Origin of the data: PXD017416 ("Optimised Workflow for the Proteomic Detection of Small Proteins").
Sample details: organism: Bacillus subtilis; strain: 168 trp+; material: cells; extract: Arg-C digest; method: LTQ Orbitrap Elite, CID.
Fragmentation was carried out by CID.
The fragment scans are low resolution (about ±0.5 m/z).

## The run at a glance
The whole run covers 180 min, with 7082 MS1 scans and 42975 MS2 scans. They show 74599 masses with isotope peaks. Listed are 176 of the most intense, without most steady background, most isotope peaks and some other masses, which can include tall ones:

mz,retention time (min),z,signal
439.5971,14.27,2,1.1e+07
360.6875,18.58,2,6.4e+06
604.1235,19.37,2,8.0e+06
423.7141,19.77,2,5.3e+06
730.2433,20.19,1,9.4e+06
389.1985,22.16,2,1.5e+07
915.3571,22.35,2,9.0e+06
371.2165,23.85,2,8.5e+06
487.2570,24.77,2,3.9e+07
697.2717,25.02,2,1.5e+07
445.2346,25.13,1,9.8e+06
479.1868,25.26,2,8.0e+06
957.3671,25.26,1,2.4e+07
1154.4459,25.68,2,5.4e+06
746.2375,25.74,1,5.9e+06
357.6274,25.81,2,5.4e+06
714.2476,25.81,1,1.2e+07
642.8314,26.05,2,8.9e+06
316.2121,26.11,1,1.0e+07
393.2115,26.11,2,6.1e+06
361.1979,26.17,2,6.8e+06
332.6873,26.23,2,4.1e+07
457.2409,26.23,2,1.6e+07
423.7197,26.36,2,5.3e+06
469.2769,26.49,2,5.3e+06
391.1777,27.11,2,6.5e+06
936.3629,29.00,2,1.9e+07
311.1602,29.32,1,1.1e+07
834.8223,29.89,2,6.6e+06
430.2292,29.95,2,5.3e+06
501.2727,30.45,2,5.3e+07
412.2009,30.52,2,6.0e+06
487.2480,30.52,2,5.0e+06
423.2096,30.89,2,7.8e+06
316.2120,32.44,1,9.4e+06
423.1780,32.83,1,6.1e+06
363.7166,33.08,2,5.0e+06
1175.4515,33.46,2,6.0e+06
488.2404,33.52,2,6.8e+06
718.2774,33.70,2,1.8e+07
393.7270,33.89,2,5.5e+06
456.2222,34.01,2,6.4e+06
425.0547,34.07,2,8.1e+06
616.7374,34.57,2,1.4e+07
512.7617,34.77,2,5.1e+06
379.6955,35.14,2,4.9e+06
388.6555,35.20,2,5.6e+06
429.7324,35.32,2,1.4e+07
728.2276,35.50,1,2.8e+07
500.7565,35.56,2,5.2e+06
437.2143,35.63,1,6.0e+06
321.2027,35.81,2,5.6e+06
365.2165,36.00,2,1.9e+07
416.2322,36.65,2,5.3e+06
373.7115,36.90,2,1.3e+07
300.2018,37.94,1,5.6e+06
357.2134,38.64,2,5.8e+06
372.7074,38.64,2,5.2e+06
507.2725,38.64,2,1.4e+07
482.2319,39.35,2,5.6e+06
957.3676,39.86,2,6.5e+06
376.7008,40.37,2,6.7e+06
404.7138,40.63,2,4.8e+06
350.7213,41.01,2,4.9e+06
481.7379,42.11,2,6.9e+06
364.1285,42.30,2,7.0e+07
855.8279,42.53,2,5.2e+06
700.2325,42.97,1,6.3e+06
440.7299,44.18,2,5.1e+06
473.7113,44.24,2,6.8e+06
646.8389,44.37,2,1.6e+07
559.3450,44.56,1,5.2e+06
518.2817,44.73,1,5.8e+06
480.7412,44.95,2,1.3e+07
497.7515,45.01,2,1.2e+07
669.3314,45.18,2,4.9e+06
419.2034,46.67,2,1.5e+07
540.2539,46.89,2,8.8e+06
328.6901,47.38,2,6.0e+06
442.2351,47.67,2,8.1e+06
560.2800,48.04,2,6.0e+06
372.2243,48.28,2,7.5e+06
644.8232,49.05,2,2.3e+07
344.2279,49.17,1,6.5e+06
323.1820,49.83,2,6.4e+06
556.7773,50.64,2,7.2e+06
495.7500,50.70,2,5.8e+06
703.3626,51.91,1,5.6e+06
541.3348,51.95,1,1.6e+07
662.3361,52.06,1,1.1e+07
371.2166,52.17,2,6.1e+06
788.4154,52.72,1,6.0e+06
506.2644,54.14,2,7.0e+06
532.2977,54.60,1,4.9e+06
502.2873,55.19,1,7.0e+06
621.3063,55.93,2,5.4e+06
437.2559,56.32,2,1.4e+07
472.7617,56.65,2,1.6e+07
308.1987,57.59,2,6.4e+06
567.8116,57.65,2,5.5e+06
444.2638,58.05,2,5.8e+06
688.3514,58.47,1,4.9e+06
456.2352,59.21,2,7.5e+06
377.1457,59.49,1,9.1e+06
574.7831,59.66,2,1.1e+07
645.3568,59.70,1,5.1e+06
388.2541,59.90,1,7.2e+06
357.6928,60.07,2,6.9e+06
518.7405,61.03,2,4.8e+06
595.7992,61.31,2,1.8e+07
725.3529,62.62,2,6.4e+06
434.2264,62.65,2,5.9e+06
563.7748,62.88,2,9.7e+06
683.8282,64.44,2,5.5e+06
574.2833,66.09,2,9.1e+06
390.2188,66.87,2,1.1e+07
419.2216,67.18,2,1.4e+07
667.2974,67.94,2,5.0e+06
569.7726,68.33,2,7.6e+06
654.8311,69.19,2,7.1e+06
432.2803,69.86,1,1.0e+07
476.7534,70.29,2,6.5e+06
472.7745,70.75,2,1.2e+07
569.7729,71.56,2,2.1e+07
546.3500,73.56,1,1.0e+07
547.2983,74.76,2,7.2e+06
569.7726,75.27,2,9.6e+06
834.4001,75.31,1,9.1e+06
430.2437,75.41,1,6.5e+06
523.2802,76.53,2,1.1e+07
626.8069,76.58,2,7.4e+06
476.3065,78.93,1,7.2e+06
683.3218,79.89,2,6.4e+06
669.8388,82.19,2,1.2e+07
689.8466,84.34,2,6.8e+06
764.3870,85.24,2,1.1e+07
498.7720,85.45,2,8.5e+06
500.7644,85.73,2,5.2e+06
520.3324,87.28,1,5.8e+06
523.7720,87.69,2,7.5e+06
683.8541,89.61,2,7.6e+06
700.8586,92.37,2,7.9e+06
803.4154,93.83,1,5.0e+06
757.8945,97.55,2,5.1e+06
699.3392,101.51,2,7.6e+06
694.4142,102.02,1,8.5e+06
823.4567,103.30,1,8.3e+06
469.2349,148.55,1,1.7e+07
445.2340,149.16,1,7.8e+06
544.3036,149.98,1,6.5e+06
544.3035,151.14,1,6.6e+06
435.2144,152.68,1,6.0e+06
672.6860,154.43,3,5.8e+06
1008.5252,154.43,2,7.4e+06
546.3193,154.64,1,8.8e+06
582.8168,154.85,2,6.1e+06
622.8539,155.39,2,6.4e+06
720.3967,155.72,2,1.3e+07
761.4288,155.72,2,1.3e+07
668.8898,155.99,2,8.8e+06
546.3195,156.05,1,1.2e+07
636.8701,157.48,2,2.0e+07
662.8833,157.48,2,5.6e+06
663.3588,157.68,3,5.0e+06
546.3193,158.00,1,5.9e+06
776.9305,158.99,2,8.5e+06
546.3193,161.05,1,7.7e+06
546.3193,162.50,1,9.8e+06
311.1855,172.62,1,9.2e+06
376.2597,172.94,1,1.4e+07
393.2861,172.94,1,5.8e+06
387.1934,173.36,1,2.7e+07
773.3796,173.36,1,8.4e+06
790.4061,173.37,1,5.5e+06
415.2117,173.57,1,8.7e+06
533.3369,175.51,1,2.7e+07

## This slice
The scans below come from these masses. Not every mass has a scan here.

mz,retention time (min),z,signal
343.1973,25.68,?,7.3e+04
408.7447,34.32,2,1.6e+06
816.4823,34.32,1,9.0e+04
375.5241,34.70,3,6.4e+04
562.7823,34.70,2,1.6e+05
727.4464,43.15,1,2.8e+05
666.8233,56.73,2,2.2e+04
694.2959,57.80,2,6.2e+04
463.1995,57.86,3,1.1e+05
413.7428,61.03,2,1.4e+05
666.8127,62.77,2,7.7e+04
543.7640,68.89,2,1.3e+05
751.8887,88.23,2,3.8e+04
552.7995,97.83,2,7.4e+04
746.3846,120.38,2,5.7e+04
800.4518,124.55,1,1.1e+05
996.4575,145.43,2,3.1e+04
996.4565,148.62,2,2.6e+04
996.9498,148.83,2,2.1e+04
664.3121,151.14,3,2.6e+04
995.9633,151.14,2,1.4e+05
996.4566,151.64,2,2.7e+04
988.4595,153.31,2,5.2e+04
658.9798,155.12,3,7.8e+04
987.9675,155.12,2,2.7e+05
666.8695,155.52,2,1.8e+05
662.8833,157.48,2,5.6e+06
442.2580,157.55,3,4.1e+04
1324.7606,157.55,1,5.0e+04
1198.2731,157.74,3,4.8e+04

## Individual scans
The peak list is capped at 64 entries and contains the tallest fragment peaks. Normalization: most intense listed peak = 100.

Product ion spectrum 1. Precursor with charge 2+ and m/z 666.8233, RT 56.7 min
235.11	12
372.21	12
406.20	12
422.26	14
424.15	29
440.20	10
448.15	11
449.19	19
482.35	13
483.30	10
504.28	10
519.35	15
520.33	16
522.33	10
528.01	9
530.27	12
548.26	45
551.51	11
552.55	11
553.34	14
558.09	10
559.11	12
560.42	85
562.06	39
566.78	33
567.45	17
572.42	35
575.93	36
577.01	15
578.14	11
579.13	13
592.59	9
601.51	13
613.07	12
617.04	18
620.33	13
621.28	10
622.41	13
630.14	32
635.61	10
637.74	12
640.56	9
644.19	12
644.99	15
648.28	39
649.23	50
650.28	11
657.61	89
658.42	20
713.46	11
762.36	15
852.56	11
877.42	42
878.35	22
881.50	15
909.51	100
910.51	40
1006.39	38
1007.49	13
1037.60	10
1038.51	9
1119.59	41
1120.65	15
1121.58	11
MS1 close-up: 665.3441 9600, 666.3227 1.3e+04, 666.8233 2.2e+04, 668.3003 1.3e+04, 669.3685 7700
ID: VLLEDNAEGEDK at M+1
Assignment confidence: 99%
Fragment assignments: 448.15 [y4]; 560.42 [y10++]; 617.04 [y11++]; 648.28 [y6]; 657.61 [precursor-H2O++]; 762.36 [y7]; 877.42 [y8]; 878.35 [y8 iso1]; 1006.39 [y9]; 1007.49 [y9 iso1]; 1119.59 [y10]; 1120.65 [y10 iso1]

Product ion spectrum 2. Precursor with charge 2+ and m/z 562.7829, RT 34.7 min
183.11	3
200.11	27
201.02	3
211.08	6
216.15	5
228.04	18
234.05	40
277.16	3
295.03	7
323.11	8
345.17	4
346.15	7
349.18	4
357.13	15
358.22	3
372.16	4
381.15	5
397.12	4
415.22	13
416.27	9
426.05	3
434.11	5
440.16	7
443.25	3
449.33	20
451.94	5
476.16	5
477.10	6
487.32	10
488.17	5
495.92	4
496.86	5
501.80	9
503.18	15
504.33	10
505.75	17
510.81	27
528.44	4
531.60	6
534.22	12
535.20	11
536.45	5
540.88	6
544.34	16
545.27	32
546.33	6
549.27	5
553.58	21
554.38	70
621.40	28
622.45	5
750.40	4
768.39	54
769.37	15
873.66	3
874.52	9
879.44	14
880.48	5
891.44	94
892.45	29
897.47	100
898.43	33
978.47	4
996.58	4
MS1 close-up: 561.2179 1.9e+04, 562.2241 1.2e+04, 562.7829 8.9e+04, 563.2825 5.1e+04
ID: NIEFSGKDSK
Assignment confidence: 99%
Fragment assignments: 200.11 [a2]; 211.08 [b2-NH3]; 216.15 [y2-H2O]; 228.04 [b2]; 234.05 [y2]; 349.18 [y3]; 357.13 [b3]; 358.22 [b3 iso1]; 449.33 [y8++]; 476.16 [a4]; 477.10 [y4]; 487.32 [b4-NH3]; 505.75 [y9++]; 534.22 [y5]; 553.58 [precursor-H2O++]; 621.40 [y6]; 622.45 [y6 iso1]; 750.40 [y7-H2O]; 768.39 [y7]; 769.37 [y7 iso1]; 874.52 [b8-NH3]; 879.44 [y8-H2O]; 891.44 [b8]; 892.45 [b8 iso1]; 897.47 [y8]; 898.43 [y8 iso1]; 978.47 [b9]

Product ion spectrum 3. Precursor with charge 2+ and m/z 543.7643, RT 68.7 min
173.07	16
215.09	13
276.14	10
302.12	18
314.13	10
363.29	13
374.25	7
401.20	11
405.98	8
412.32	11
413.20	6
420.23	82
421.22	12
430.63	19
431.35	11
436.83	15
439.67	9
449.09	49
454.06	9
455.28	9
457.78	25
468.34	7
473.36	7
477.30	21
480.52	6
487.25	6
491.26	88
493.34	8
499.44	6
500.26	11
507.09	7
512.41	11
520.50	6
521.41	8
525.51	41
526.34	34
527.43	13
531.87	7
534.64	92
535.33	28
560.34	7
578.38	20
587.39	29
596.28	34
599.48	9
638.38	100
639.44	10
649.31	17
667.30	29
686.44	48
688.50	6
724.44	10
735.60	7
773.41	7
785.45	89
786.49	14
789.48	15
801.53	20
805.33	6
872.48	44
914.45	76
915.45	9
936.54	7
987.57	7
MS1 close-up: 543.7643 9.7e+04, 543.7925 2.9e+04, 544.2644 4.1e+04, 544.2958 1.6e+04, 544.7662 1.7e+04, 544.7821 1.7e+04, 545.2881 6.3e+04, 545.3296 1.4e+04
ID: TAEFFAGSTR
Assignment confidence: 99%
Fragment assignments: 173.07 [b2]; 276.14 [y2]; 302.12 [b3]; 363.29 [y3]; 420.23 [y4]; 449.09 [b4]; 457.78 [y8++]; 473.36 [y5-H2O]; 491.26 [y5]; 493.34 [y9++]; 534.64 [precursor-H2O++]; 596.28 [b5]; 638.38 [y6]; 639.44 [y6 iso1]; 649.31 [b6-H2O]; 667.30 [b6]; 724.44 [b7]; 785.45 [y7]; 786.49 [y7 iso1]; 914.45 [y8]; 915.45 [y8 iso1]

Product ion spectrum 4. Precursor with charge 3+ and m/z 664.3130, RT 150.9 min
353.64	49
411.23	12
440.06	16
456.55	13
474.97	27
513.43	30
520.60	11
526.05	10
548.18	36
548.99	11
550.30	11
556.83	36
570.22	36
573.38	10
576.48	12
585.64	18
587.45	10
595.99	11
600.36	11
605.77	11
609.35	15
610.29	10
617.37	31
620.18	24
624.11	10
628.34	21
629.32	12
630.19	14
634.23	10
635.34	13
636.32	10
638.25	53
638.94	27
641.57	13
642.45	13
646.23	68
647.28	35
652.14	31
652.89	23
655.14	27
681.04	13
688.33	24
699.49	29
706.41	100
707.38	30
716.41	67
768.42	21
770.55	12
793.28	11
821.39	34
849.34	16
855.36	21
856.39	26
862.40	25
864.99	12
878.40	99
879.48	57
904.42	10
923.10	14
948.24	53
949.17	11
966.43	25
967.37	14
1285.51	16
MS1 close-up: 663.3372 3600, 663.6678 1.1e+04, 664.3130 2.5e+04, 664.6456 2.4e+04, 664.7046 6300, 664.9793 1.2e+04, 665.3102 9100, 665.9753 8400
ID: LNEM(ox)IVYSFGDPSNNFK
Assignment confidence: 99%
Fragment assignments: 353.64 [y6++]; 411.23 [y7++]; 474.97 [b8-H2O++]; 513.43 [y9++]; 556.83 [y10++]; 609.35 [y5]; 617.37 [b5]; 638.25 [y11++]; 706.41 [y6]; 707.38 [y6 iso1]; 716.41 [b6]; 821.39 [y7]; 849.34 [b15++]; 862.40 [b7-NH3]; 878.40 [y8]; 923.10 [b16++]; 966.43 [b8]; 967.37 [b8 iso1]

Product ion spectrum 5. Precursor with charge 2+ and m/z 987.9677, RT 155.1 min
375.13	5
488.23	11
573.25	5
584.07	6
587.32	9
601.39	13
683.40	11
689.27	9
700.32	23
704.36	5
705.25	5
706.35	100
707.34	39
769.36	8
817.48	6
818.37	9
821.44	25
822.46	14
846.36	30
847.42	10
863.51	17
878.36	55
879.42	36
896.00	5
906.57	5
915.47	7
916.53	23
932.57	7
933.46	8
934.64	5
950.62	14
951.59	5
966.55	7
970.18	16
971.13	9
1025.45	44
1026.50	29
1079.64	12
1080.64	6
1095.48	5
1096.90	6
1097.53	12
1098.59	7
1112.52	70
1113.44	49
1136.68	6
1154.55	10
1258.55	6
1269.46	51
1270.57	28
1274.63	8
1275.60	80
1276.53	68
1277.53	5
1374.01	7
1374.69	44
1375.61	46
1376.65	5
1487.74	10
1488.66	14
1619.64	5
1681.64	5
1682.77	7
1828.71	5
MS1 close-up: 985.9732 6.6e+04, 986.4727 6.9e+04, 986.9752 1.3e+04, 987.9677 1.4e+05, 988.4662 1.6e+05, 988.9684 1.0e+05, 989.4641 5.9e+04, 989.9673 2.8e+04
Relative to scan 4, the neutral mass is about 16.00 Da lighter. Recurring here: that scan's y6, y7 and y8. Shifted by that mass: scan 4's b5 to 601.39, b6 to 700.32, b8 to 950.62.
ID: LNEMIVYSFGDPSNNFK
Assignment confidence: 99%
Fragment assignments: 488.23 [b4]; 573.25 [a5]; 601.39 [b5]; 683.40 [b6-NH3]; 689.27 [y6-NH3]; 700.32 [b6]; 706.35 [y6]; 707.34 [y6 iso1]; 821.44 [y7]; 822.46 [y7 iso1]; 846.36 [b7-NH3]; 847.42 [b7-NH3 iso1]; 863.51 [b7]; 878.36 [y8]; 879.42 [y8 iso1]; 932.57 [b8-H2O]; 933.46 [b8-NH3]; 934.64 [b8-NH3 iso1]; 950.62 [b8]; 951.59 [b8 iso1]; 1025.45 [y9]; 1026.50 [y9 iso1]; 1079.64 [b9-H2O]; 1095.48 [y10-NH3]; 1097.53 [b9]; 1098.59 [b9 iso1]; 1112.52 [y10]; 1113.44 [y10 iso1]; 1136.68 [b10-H2O]; 1154.55 [b10]; 1258.55 [y11-NH3]; 1269.46 [b11]; 1270.57 [b11 iso1]; 1275.60 [y11]; 1276.53 [y11 iso1]; 1374.69 [y12]; 1375.61 [y12 iso1]; 1487.74 [y13]; 1681.64 [b15]; 1682.77 [b15 iso1]; 1828.71 [b16]

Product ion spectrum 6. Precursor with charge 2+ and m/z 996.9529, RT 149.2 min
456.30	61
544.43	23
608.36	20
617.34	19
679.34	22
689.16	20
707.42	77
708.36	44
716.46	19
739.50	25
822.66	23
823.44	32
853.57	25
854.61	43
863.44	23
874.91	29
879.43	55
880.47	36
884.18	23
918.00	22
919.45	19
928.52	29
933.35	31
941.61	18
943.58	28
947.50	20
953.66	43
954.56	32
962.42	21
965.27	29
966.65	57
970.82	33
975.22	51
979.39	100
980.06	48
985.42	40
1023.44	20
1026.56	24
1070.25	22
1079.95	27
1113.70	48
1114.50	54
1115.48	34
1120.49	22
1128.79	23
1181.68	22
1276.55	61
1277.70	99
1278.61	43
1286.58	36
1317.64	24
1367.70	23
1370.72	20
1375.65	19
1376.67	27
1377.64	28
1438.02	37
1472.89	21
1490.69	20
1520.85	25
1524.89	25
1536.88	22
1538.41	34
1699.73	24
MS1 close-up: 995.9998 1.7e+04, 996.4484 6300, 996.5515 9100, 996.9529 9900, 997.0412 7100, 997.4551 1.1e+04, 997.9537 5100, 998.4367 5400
ID: LN(deam)EM(ox)IVYSFGDPSNN(deam)FK
Assignment confidence: 40%
Alternative assignments: LN(deam)EM(ox)IVYSFGDPSN(deam)NFK - 15%; LNEM(ox)IVYSFGDPSN(deam)N(deam)FK - 10%
Same sequence; the site is what is uncertain.
Fragment assignments under the best match: 679.34 [y12-H2O++]; 707.42 [y6]; 708.36 [y6 iso1]; 863.44 [b7-NH3]; 879.43 [y8]; 1026.56 [y9]; 1113.70 [y10]; 1114.50 [b9]; 1115.48 [b9 iso1]; 1276.55 [y11]; 1286.58 [b11]; 1375.65 [y12]; 1699.73 [b15]

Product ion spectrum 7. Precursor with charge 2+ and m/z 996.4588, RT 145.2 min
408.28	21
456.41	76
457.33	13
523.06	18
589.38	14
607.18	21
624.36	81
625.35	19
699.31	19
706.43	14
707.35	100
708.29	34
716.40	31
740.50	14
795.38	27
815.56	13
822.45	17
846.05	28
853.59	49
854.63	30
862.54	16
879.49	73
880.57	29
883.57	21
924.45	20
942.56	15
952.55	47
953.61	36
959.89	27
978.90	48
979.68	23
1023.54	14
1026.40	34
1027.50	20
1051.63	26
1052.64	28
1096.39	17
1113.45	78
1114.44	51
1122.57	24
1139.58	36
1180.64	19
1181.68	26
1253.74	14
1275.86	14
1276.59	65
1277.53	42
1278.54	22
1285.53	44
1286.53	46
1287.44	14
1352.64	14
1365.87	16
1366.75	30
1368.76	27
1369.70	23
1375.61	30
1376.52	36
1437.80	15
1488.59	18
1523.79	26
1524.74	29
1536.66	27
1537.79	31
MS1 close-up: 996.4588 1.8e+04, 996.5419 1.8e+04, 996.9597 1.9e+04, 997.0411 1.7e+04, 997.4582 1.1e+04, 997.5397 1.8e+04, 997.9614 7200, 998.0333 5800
ID: LNEM(ox)IVYSFGDPSN(deam)NFK
Assignment confidence: 65%
Alternative assignments: LNEM(ox)IVYSFGDPSNN(deam)FK - 30%
Same sequence; the site is what is uncertain.
Fragment assignments under the best match: 408.28 [y3]; 589.38 [a5]; 699.31 [b6-NH3]; 707.35 [y6]; 708.29 [y6 iso1]; 716.40 [b6]; 822.45 [y7]; 879.49 [y8 or b7]; 1026.40 [y9]; 1027.50 [y9 iso1]; 1113.45 [y10]; 1114.44 [y10 iso1]; 1276.59 [y11]; 1277.53 [y11 iso1]; 1285.53 [b11]; 1375.61 [y12]; 1488.59 [y13]

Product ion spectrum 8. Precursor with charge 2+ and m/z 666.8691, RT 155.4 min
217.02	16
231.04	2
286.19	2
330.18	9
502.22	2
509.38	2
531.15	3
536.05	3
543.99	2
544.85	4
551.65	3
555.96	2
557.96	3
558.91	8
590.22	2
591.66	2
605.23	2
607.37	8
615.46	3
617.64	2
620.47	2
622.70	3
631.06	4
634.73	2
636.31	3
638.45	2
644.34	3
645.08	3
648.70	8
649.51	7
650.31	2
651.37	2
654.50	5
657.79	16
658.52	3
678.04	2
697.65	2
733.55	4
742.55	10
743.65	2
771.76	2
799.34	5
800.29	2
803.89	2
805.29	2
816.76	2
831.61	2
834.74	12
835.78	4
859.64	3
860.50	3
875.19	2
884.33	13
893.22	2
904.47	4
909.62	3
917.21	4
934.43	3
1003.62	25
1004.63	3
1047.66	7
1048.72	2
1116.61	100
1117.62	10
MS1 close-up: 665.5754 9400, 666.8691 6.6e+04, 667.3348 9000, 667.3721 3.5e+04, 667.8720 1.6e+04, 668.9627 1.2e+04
ID: VWIYRGEVLPT
Assignment confidence: 99%
Fragment assignments: 217.02 [y2]; 286.19 [b2]; 330.18 [y3]; 607.37 [b10++]; 615.46 [y6]; 657.79 [precursor-H2O++]; 904.47 [b7]; 934.43 [y8]; 1003.62 [b8]; 1004.63 [b8 iso1]; 1047.66 [y9]; 1048.72 [y9 iso1]; 1116.61 [b9]; 1117.62 [b9 iso1]

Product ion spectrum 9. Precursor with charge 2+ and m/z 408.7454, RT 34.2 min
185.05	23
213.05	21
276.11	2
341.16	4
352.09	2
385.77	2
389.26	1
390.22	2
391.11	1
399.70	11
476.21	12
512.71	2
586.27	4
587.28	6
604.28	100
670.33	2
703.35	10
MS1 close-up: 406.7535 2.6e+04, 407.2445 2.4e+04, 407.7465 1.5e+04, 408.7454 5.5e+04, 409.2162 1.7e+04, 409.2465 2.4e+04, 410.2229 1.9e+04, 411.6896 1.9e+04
ID: IVQSLEK
Assignment confidence: 99%
Fragment assignments: 185.05 [a2]; 213.05 [b2]; 276.11 [y2]; 341.16 [b3]; 389.26 [y3]; 399.70 [precursor-H2O++]; 476.21 [y4]; 586.27 [y5-H2O]; 587.28 [y5-NH3]; 604.28 [y5]; 670.33 [b6]; 703.35 [y6]

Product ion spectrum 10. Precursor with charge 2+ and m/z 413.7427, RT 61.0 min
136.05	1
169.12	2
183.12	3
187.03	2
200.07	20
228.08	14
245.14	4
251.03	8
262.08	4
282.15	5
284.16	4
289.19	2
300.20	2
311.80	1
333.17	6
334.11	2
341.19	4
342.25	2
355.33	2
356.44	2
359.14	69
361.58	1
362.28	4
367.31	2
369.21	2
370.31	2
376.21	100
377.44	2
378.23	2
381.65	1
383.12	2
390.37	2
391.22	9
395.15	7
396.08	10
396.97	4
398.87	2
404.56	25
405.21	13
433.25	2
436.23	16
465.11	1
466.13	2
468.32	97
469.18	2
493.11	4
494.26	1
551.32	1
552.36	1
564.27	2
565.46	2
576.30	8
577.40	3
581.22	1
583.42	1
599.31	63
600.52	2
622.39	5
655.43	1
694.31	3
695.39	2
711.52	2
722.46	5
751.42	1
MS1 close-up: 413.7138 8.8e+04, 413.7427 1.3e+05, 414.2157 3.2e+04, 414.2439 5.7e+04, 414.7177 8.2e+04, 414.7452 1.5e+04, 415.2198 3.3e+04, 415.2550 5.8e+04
ID: VRLVPGEG
Assignment confidence: 98%
Fragment assignments: 187.03 [y2-H2O]; 228.08 [a2]; 262.08 [y3]; 359.14 [y4]; 376.21 [b7++]; 404.56 [precursor-H2O++]; 468.32 [b4]; 469.18 [b4 iso1]; 622.39 [b6]

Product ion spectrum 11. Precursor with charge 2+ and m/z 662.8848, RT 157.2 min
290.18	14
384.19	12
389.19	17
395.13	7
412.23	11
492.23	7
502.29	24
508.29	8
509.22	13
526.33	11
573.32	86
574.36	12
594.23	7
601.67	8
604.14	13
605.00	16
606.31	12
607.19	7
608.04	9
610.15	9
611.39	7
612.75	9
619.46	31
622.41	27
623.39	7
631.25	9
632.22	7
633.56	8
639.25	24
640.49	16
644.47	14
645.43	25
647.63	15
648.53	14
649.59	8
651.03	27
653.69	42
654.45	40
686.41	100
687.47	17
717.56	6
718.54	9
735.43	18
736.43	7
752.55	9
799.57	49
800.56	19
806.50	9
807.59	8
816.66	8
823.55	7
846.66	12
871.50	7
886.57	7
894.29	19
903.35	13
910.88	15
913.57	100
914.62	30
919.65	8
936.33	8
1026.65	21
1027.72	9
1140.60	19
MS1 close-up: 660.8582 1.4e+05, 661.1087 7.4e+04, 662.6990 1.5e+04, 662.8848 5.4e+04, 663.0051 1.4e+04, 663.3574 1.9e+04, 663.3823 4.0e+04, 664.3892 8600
ID: SPNLNLIALVDR
Assignment confidence: 99%
Fragment assignments: 290.18 [y2]; 384.19 [a4]; 389.19 [y3]; 395.13 [b4-NH3]; 412.23 [b4]; 502.29 [y4]; 508.29 [b5-H2O]; 509.22 [b5-NH3]; 526.33 [b5]; 573.32 [y5]; 574.36 [y5 iso1]; 619.46 [y11++]; 622.41 [b6-NH3]; 623.39 [b6-NH3 iso1]; 639.25 [b6]; 653.69 [precursor-H2O++]; 686.41 [y6]; 687.47 [y6 iso1]; 735.43 [b7-NH3]; 736.43 [b7-NH3 iso1]; 752.55 [b7]; 799.57 [y7]; 800.56 [y7 iso1]; 806.50 [b8-NH3]; 823.55 [b8]; 913.57 [y8]; 914.62 [y8 iso1]; 1026.65 [y9]; 1027.72 [y9 iso1]; 1140.60 [y10]

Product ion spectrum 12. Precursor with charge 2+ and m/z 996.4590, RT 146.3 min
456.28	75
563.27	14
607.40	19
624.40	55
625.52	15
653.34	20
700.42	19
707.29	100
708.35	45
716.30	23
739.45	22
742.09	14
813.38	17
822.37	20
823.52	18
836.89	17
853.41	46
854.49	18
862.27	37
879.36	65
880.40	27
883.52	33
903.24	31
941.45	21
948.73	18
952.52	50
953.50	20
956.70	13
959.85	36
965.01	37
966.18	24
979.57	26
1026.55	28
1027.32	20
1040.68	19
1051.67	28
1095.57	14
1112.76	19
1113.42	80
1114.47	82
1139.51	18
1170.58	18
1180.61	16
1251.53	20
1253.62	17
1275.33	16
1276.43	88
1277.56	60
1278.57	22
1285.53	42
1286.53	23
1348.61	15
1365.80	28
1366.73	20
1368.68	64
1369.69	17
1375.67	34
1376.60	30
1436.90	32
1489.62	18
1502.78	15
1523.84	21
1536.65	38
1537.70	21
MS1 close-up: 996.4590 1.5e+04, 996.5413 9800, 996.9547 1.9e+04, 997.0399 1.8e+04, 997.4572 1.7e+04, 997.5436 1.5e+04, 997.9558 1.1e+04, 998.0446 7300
ID: LNEM(ox)IVYSFGDPSNN(deam)FK
Assignment confidence: 40%
Alternative assignments: LNEM(ox)IVYSFGDPSN(deam)NFK - 40%
Same sequence; the site is what is uncertain.
Fragment assignments under the best match: 707.29 [y6]; 708.35 [y6 iso1]; 716.30 [b6]; 822.37 [y7]; 862.27 [b7-NH3 or y8-NH3]; 879.36 [y8 or b7]; 1026.55 [y9]; 1113.42 [y10]; 1170.58 [b10]; 1276.43 [y11]; 1277.56 [y11 iso1]; 1285.53 [b11]; 1286.53 [b11 iso1]; 1375.67 [y12]; 1376.60 [y12 iso1]

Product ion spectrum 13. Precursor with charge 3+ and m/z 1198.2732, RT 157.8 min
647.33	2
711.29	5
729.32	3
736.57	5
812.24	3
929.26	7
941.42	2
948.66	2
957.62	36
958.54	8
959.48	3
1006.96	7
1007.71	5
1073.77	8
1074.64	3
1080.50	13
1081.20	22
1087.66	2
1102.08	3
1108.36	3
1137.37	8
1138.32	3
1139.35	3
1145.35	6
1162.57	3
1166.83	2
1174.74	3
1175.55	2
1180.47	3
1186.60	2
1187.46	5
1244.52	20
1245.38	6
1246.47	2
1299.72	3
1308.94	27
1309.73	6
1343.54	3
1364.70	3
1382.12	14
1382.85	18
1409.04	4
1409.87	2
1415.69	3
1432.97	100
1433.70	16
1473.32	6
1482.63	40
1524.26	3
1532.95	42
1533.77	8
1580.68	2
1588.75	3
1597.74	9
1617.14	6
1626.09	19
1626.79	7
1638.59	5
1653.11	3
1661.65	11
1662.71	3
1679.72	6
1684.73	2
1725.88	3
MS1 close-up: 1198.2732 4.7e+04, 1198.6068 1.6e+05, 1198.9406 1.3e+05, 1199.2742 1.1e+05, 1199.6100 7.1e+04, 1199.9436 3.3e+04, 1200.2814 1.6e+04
ID: AAEAGETVTFEDVLFVGGDNVKVGNPTVEGATVTAK
Assignment confidence: 99%
Fragment assignments: 647.33 [y7]; 711.29 [b8-H2O]; 729.32 [b8]; 929.26 [y19++]; 957.62 [y20++]; 1006.96 [y21++]; 1073.77 [y11]; 1074.64 [y11 iso1]; 1080.50 [y22++]; 1137.37 [y23++]; 1186.60 [y24++]; 1244.52 [y13 or y25++]; 1308.94 [y26++]; 1382.12 [y27++]; 1415.69 [b14-H2O]; 1432.97 [y28++]; 1433.70 [b14]; 1482.63 [y29++]; 1532.95 [y30++]; 1580.68 [b15]; 1597.74 [y31++]; 1626.09 [y32++]; 1661.65 [y33++]; 1725.88 [y34++]

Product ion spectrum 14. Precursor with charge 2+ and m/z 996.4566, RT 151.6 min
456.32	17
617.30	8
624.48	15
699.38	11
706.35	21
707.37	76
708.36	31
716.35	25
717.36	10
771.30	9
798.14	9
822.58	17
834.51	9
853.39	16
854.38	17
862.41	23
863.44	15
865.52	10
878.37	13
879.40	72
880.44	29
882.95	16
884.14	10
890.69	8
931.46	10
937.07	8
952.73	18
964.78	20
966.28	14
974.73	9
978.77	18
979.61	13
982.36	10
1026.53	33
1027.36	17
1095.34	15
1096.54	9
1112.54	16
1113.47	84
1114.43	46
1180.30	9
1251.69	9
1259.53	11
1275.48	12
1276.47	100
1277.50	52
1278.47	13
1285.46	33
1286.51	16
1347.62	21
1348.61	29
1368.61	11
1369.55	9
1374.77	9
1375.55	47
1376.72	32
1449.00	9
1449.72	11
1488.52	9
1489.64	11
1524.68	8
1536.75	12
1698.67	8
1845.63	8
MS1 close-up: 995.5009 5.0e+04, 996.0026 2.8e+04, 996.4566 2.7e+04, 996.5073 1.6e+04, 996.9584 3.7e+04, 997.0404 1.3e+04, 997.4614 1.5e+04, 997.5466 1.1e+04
ID: LNEM(ox)IVYSFGDPSNN(deam)FK
Assignment confidence: 50%
Alternative assignments: LNEM(ox)IVYSFGDPSN(deam)NFK - 30%
Same sequence; the site is what is uncertain.
Fragment assignments under the best match: 617.30 [b5]; 699.38 [b6-NH3]; 707.37 [y6]; 708.36 [y6 iso1]; 716.35 [b6]; 717.36 [b6 iso1]; 862.41 [b7-NH3]; 863.44 [b7-NH3 iso1]; 879.40 [y8 or b7]; 882.95 [y15++]; 1026.53 [y9]; 1027.36 [y9 iso1]; 1113.47 [y10]; 1114.43 [y10 iso1]; 1259.53 [y11-NH3]; 1276.47 [y11]; 1277.50 [y11 iso1]; 1285.46 [b11]; 1286.51 [b11 iso1]; 1375.55 [y12]; 1376.72 [y12 iso1]; 1698.67 [b15]; 1845.63 [b16]

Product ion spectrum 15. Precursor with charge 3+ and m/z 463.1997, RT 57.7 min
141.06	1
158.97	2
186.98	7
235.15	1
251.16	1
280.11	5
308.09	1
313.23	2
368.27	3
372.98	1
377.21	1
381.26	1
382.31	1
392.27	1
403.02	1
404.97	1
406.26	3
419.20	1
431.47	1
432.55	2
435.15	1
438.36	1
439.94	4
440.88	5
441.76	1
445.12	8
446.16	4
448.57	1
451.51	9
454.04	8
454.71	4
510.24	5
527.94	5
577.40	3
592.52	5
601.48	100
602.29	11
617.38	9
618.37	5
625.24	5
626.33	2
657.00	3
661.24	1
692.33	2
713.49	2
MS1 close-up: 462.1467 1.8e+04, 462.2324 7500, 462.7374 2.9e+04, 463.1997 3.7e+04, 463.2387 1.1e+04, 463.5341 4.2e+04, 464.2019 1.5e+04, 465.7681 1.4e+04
ID: GEFKDWDEM(ox)SK
Assignment confidence: 99%
Fragment assignments: 186.98 [b2]; 406.26 [y6++]; 439.94 [b7++]; 445.12 [b4-NH3]; 454.71 [y7-H2O++]; 510.24 [y4]; 527.94 [y8++]; 577.40 [b5]; 601.48 [y9++]; 625.24 [y5]; 626.33 [y5 iso1]

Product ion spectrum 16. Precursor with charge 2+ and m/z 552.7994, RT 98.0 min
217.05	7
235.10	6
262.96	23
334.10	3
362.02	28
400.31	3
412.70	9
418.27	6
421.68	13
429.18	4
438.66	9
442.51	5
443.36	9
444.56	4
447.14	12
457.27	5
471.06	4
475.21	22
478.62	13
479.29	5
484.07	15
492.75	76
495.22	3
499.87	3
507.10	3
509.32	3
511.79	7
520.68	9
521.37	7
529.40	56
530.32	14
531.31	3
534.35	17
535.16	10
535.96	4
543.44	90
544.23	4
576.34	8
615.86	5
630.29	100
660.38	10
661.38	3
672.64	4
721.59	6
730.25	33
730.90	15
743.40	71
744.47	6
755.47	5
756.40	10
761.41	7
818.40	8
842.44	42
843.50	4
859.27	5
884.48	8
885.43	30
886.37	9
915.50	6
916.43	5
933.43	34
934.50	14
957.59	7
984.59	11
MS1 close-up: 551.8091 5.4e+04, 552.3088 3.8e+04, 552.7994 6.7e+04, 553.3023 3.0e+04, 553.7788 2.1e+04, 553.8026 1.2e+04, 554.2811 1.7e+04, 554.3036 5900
ID: FDVITPGEVK
Assignment confidence: 99%
Fragment assignments: 235.10 [a2]; 262.96 [b2]; 334.10 [a3]; 362.02 [b3]; 412.70 [y8-H2O++]; 421.68 [y8++]; 447.14 [a4]; 457.27 [b4-H2O]; 475.21 [b4]; 479.29 [y9++]; 529.40 [y5]; 530.32 [y5 iso1]; 543.44 [precursor-H2O++]; 576.34 [b5]; 630.29 [y6]; 730.25 [b7]; 743.40 [y7]; 744.47 [y7 iso1]; 842.44 [y8]; 843.50 [y8 iso1]; 859.27 [b8]; 957.59 [y9]

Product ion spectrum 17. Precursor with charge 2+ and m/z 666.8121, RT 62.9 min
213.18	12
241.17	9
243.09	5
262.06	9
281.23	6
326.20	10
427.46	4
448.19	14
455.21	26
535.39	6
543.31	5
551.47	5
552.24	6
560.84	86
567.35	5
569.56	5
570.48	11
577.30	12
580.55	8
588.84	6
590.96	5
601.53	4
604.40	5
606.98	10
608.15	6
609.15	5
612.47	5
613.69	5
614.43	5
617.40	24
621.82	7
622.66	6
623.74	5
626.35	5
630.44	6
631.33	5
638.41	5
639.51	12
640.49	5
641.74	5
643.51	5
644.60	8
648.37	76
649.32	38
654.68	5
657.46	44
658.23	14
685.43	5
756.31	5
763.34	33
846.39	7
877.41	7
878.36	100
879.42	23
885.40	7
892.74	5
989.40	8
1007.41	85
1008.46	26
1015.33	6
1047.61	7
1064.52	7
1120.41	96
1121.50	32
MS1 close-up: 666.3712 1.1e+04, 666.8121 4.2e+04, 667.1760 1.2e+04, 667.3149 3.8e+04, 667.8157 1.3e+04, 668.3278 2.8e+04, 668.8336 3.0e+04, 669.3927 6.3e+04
ID: VLLEDN(deam)AEGEDK
Assignment confidence: 99%
Fragment assignments: 213.18 [b2]; 262.06 [y2]; 326.20 [b3]; 448.19 [y4]; 455.21 [b4]; 560.84 [y10++]; 570.48 [b5]; 577.30 [y5]; 617.40 [y11++]; 648.37 [y6]; 649.32 [y6 iso1]; 685.43 [b6]; 756.31 [b7]; 763.34 [y7]; 878.36 [y8]; 879.42 [y8 iso1]; 885.40 [b8]; 989.40 [y9-H2O]; 1007.41 [y9]; 1008.46 [y9 iso1]; 1120.41 [y10]; 1121.50 [y10 iso1]

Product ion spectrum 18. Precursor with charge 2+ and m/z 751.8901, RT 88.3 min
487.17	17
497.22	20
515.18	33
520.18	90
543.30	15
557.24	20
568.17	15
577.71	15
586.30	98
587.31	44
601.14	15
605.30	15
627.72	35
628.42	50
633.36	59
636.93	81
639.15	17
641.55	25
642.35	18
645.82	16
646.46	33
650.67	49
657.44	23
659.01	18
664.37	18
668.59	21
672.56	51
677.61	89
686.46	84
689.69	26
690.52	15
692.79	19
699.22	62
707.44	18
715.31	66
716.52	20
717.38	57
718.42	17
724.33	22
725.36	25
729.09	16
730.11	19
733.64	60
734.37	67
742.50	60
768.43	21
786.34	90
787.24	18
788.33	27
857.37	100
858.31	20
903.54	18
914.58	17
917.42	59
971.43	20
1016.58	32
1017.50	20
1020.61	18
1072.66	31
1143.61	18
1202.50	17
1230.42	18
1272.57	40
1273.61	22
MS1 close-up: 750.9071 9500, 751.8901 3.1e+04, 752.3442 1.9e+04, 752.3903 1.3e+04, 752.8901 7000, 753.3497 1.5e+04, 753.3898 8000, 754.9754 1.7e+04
ID: SAKEAVEAAGGTAEVI
Assignment confidence: 99%
Fragment assignments: 487.17 [b5]; 586.30 [b6]; 587.31 [b6 iso1]; 636.93 [b14++]; 646.46 [y7]; 686.46 [b15++]; 715.31 [b7]; 717.38 [y8]; 718.42 [y8 iso1]; 768.43 [b8-H2O]; 786.34 [b8]; 787.24 [b8 iso1]; 788.33 [y9]; 857.37 [b9]; 858.31 [b9 iso1]; 914.58 [b10]; 917.42 [y10]; 971.43 [b11]; 1016.58 [y11]; 1017.50 [y11 iso1]; 1143.61 [b13]; 1272.57 [b14]; 1273.61 [b14 iso1]

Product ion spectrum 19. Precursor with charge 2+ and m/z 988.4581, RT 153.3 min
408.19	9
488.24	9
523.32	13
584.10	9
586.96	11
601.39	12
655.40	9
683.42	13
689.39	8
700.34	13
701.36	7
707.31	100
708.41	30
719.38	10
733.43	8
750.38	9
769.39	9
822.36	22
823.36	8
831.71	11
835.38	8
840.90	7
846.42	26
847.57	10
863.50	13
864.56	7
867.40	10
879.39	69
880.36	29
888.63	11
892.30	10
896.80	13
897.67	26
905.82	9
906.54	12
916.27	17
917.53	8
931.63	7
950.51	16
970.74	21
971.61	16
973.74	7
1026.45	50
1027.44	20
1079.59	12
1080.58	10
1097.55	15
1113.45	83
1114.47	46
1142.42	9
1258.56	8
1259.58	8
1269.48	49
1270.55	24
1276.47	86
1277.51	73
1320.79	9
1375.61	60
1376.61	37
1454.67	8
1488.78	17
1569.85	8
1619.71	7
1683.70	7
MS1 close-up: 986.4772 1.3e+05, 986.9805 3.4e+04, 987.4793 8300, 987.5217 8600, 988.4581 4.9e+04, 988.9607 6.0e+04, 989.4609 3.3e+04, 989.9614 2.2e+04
Relative to scan 5, the neutral mass is about 0.98 Da heavier. Shared peaks include scan 5's b4, b5, b6, b7, b8, b9 and b11.
ID: LNEMIVYSFGDPSN(deam)NFK
Assignment confidence: 70%
Alternative assignments: LNEMIVYSFGDPSNN(deam)FK - 20%
Same sequence; the site is what is uncertain.
Fragment assignments under the best match: 408.19 [y3]; 488.24 [b4]; 523.32 [y4]; 601.39 [b5]; 683.42 [b6-NH3]; 689.39 [y6-H2O]; 700.34 [b6]; 701.36 [b6 iso1]; 707.31 [y6]; 708.41 [y6 iso1]; 822.36 [y7]; 823.36 [y7 iso1]; 835.38 [a7]; 846.42 [b7-NH3]; 847.57 [b7-NH3 iso1]; 863.50 [b7]; 864.56 [b7 iso1]; 879.39 [y8]; 880.36 [y8 iso1]; 950.51 [b8]; 1026.45 [y9]; 1027.44 [y9 iso1]; 1079.59 [b9-H2O]; 1080.58 [b9-H2O iso1]; 1097.55 [b9]; 1113.45 [y10]; 1114.47 [y10 iso1]; 1258.56 [y11-H2O]; 1259.58 [y11-NH3]; 1269.48 [b11]; 1270.55 [b11 iso1]; 1276.47 [y11]; 1277.51 [y11 iso1]; 1375.61 [y12]; 1376.61 [y12 iso1]; 1488.78 [y13]; 1619.71 [y14]

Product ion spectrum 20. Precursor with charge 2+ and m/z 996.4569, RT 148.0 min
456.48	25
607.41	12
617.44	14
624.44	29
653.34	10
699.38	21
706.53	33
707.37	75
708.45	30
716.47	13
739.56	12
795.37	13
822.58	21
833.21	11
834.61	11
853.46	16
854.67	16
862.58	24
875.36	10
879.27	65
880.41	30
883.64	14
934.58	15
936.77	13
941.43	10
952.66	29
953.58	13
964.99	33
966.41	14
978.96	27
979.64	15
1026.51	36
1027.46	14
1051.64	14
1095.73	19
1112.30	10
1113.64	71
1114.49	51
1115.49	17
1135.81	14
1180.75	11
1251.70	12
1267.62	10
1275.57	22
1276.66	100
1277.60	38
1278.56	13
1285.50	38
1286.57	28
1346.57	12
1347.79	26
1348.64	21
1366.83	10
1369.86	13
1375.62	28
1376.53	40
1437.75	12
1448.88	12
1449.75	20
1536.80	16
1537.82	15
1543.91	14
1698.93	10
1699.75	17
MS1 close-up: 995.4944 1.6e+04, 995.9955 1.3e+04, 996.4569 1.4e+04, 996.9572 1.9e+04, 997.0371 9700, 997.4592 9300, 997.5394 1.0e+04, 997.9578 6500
Compared with scan 4, this peptide measures about 0.98 Da heavier. Shared peaks include scan 4's b5, b6 and b8.
ID: LNEM(ox)IVYSFGDPSNN(deam)FK
Assignment confidence: 60%
Alternative assignments: LNEM(ox)IVYSFGDPSN(deam)NFK - 35%
Same sequence; the site is what is uncertain.
Fragment assignments under the best match: 617.44 [b5]; 699.38 [b6-NH3]; 707.37 [y6]; 708.45 [y6 iso1]; 716.47 [b6]; 822.58 [y7]; 862.58 [b7-NH3]; 879.27 [y8 or b7]; 966.41 [b8]; 1026.51 [y9]; 1027.46 [y9 iso1]; 1113.64 [y10 or b9]; 1267.62 [b11-H2O]; 1276.66 [y11]; 1277.60 [y11 iso1]; 1285.50 [b11]; 1286.57 [b11 iso1]; 1375.62 [y12]; 1698.93 [b15]

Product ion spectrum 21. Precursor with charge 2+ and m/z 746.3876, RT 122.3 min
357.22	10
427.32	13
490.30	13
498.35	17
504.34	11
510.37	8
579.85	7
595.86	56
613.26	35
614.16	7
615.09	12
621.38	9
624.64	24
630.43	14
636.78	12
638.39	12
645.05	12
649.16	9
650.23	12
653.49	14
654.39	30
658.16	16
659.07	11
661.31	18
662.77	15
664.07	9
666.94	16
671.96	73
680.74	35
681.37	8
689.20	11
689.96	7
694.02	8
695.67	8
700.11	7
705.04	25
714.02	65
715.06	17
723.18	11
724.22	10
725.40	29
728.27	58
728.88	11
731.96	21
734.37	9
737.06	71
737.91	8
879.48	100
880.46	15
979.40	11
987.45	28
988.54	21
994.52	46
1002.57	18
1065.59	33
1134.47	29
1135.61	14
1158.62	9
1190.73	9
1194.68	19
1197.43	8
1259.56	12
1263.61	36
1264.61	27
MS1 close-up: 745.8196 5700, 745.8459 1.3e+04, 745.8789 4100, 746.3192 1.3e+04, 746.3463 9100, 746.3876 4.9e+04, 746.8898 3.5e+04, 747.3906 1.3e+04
ID: ALLEADPEYRTTL
Assignment confidence: 99%
Fragment assignments: 427.32 [b4]; 490.30 [y4]; 498.35 [b5]; 579.85 [b10++]; 613.26 [b6]; 614.16 [b6 iso1]; 653.49 [y5]; 654.39 [y11++]; 737.06 [precursor-H2O++]; 879.48 [y7]; 880.46 [y7 iso1]; 994.52 [y8]; 1002.57 [b9]; 1065.59 [y9]; 1158.62 [b10]; 1194.68 [y10]; 1259.56 [b11]

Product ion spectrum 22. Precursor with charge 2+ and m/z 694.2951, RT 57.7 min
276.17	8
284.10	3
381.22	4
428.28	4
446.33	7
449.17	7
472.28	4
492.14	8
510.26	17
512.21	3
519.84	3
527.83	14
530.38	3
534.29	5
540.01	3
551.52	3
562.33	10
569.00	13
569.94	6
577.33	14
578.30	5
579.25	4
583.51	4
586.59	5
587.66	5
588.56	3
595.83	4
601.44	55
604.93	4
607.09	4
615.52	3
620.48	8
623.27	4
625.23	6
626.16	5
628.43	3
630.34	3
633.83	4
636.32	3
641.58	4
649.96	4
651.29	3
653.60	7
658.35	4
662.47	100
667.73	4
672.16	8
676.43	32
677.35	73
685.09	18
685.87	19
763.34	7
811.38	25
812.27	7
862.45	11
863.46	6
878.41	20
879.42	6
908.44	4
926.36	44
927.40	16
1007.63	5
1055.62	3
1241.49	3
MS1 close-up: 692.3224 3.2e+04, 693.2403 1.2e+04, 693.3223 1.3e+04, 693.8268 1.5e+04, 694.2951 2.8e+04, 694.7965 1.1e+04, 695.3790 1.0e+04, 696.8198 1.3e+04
The same neutral mass as scan 15, in a different charge state and at about the same time. Shared peaks include that scan's b5, y4, y5, y8++ and y9++.
ID: GEFKDWDEM(ox)SK
Assignment confidence: 99%
Fragment assignments: 381.22 [y3]; 510.26 [y4]; 527.83 [y8++]; 577.33 [b5]; 578.30 [b5 iso1]; 601.44 [y9++]; 625.23 [y5]; 685.09 [precursor-H2O++]; 763.34 [b6]; 811.38 [y6]; 812.27 [y6 iso1]; 878.41 [b7]; 879.42 [b7 iso1]; 908.44 [y7-H2O]; 926.36 [y7]; 927.40 [y7 iso1]; 1241.49 [b10]

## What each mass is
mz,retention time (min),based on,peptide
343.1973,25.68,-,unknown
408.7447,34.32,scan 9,IVQSLEK
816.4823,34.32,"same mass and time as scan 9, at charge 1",IVQSLEK
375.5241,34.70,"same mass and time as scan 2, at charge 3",NIEFSGKDSK
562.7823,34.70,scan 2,NIEFSGKDSK
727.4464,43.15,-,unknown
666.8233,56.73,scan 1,VLLEDNAEGEDK at M+1
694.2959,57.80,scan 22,GEFKDWDEM(ox)SK
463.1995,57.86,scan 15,GEFKDWDEM(ox)SK
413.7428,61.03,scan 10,VRLVPGEG
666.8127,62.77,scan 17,VLLEDN(deam)AEGEDK
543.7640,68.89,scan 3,TAEFFAGSTR
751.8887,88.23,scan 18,SAKEAVEAAGGTAEVI
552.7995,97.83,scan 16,FDVITPGEVK
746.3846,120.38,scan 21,ALLEADPEYRTTL
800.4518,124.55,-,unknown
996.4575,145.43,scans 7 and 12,LNEM(ox)IVYSFGDPSN(deam)NFK (site uncertain)
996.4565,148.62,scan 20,LNEM(ox)IVYSFGDPSNN(deam)FK (site uncertain)
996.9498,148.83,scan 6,LN(deam)EM(ox)IVYSFGDPSNN(deam)FK (only a guess)
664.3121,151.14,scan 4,LNEM(ox)IVYSFGDPSNNFK
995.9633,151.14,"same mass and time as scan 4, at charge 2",LNEM(ox)IVYSFGDPSNNFK
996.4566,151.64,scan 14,LNEM(ox)IVYSFGDPSNN(deam)FK (uncertain)
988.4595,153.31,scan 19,LNEMIVYSFGDPSN(deam)NFK (site uncertain)
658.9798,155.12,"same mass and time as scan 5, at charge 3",LNEMIVYSFGDPSNNFK
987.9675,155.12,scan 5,LNEMIVYSFGDPSNNFK
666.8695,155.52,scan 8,VWIYRGEVLPT
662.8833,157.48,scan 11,SPNLNLIALVDR
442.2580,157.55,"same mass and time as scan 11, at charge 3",SPNLNLIALVDR
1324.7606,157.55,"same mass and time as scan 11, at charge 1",SPNLNLIALVDR
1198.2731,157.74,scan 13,AAEAGETVTFEDVLFVGGDNVKVGNPTVEGATVTAK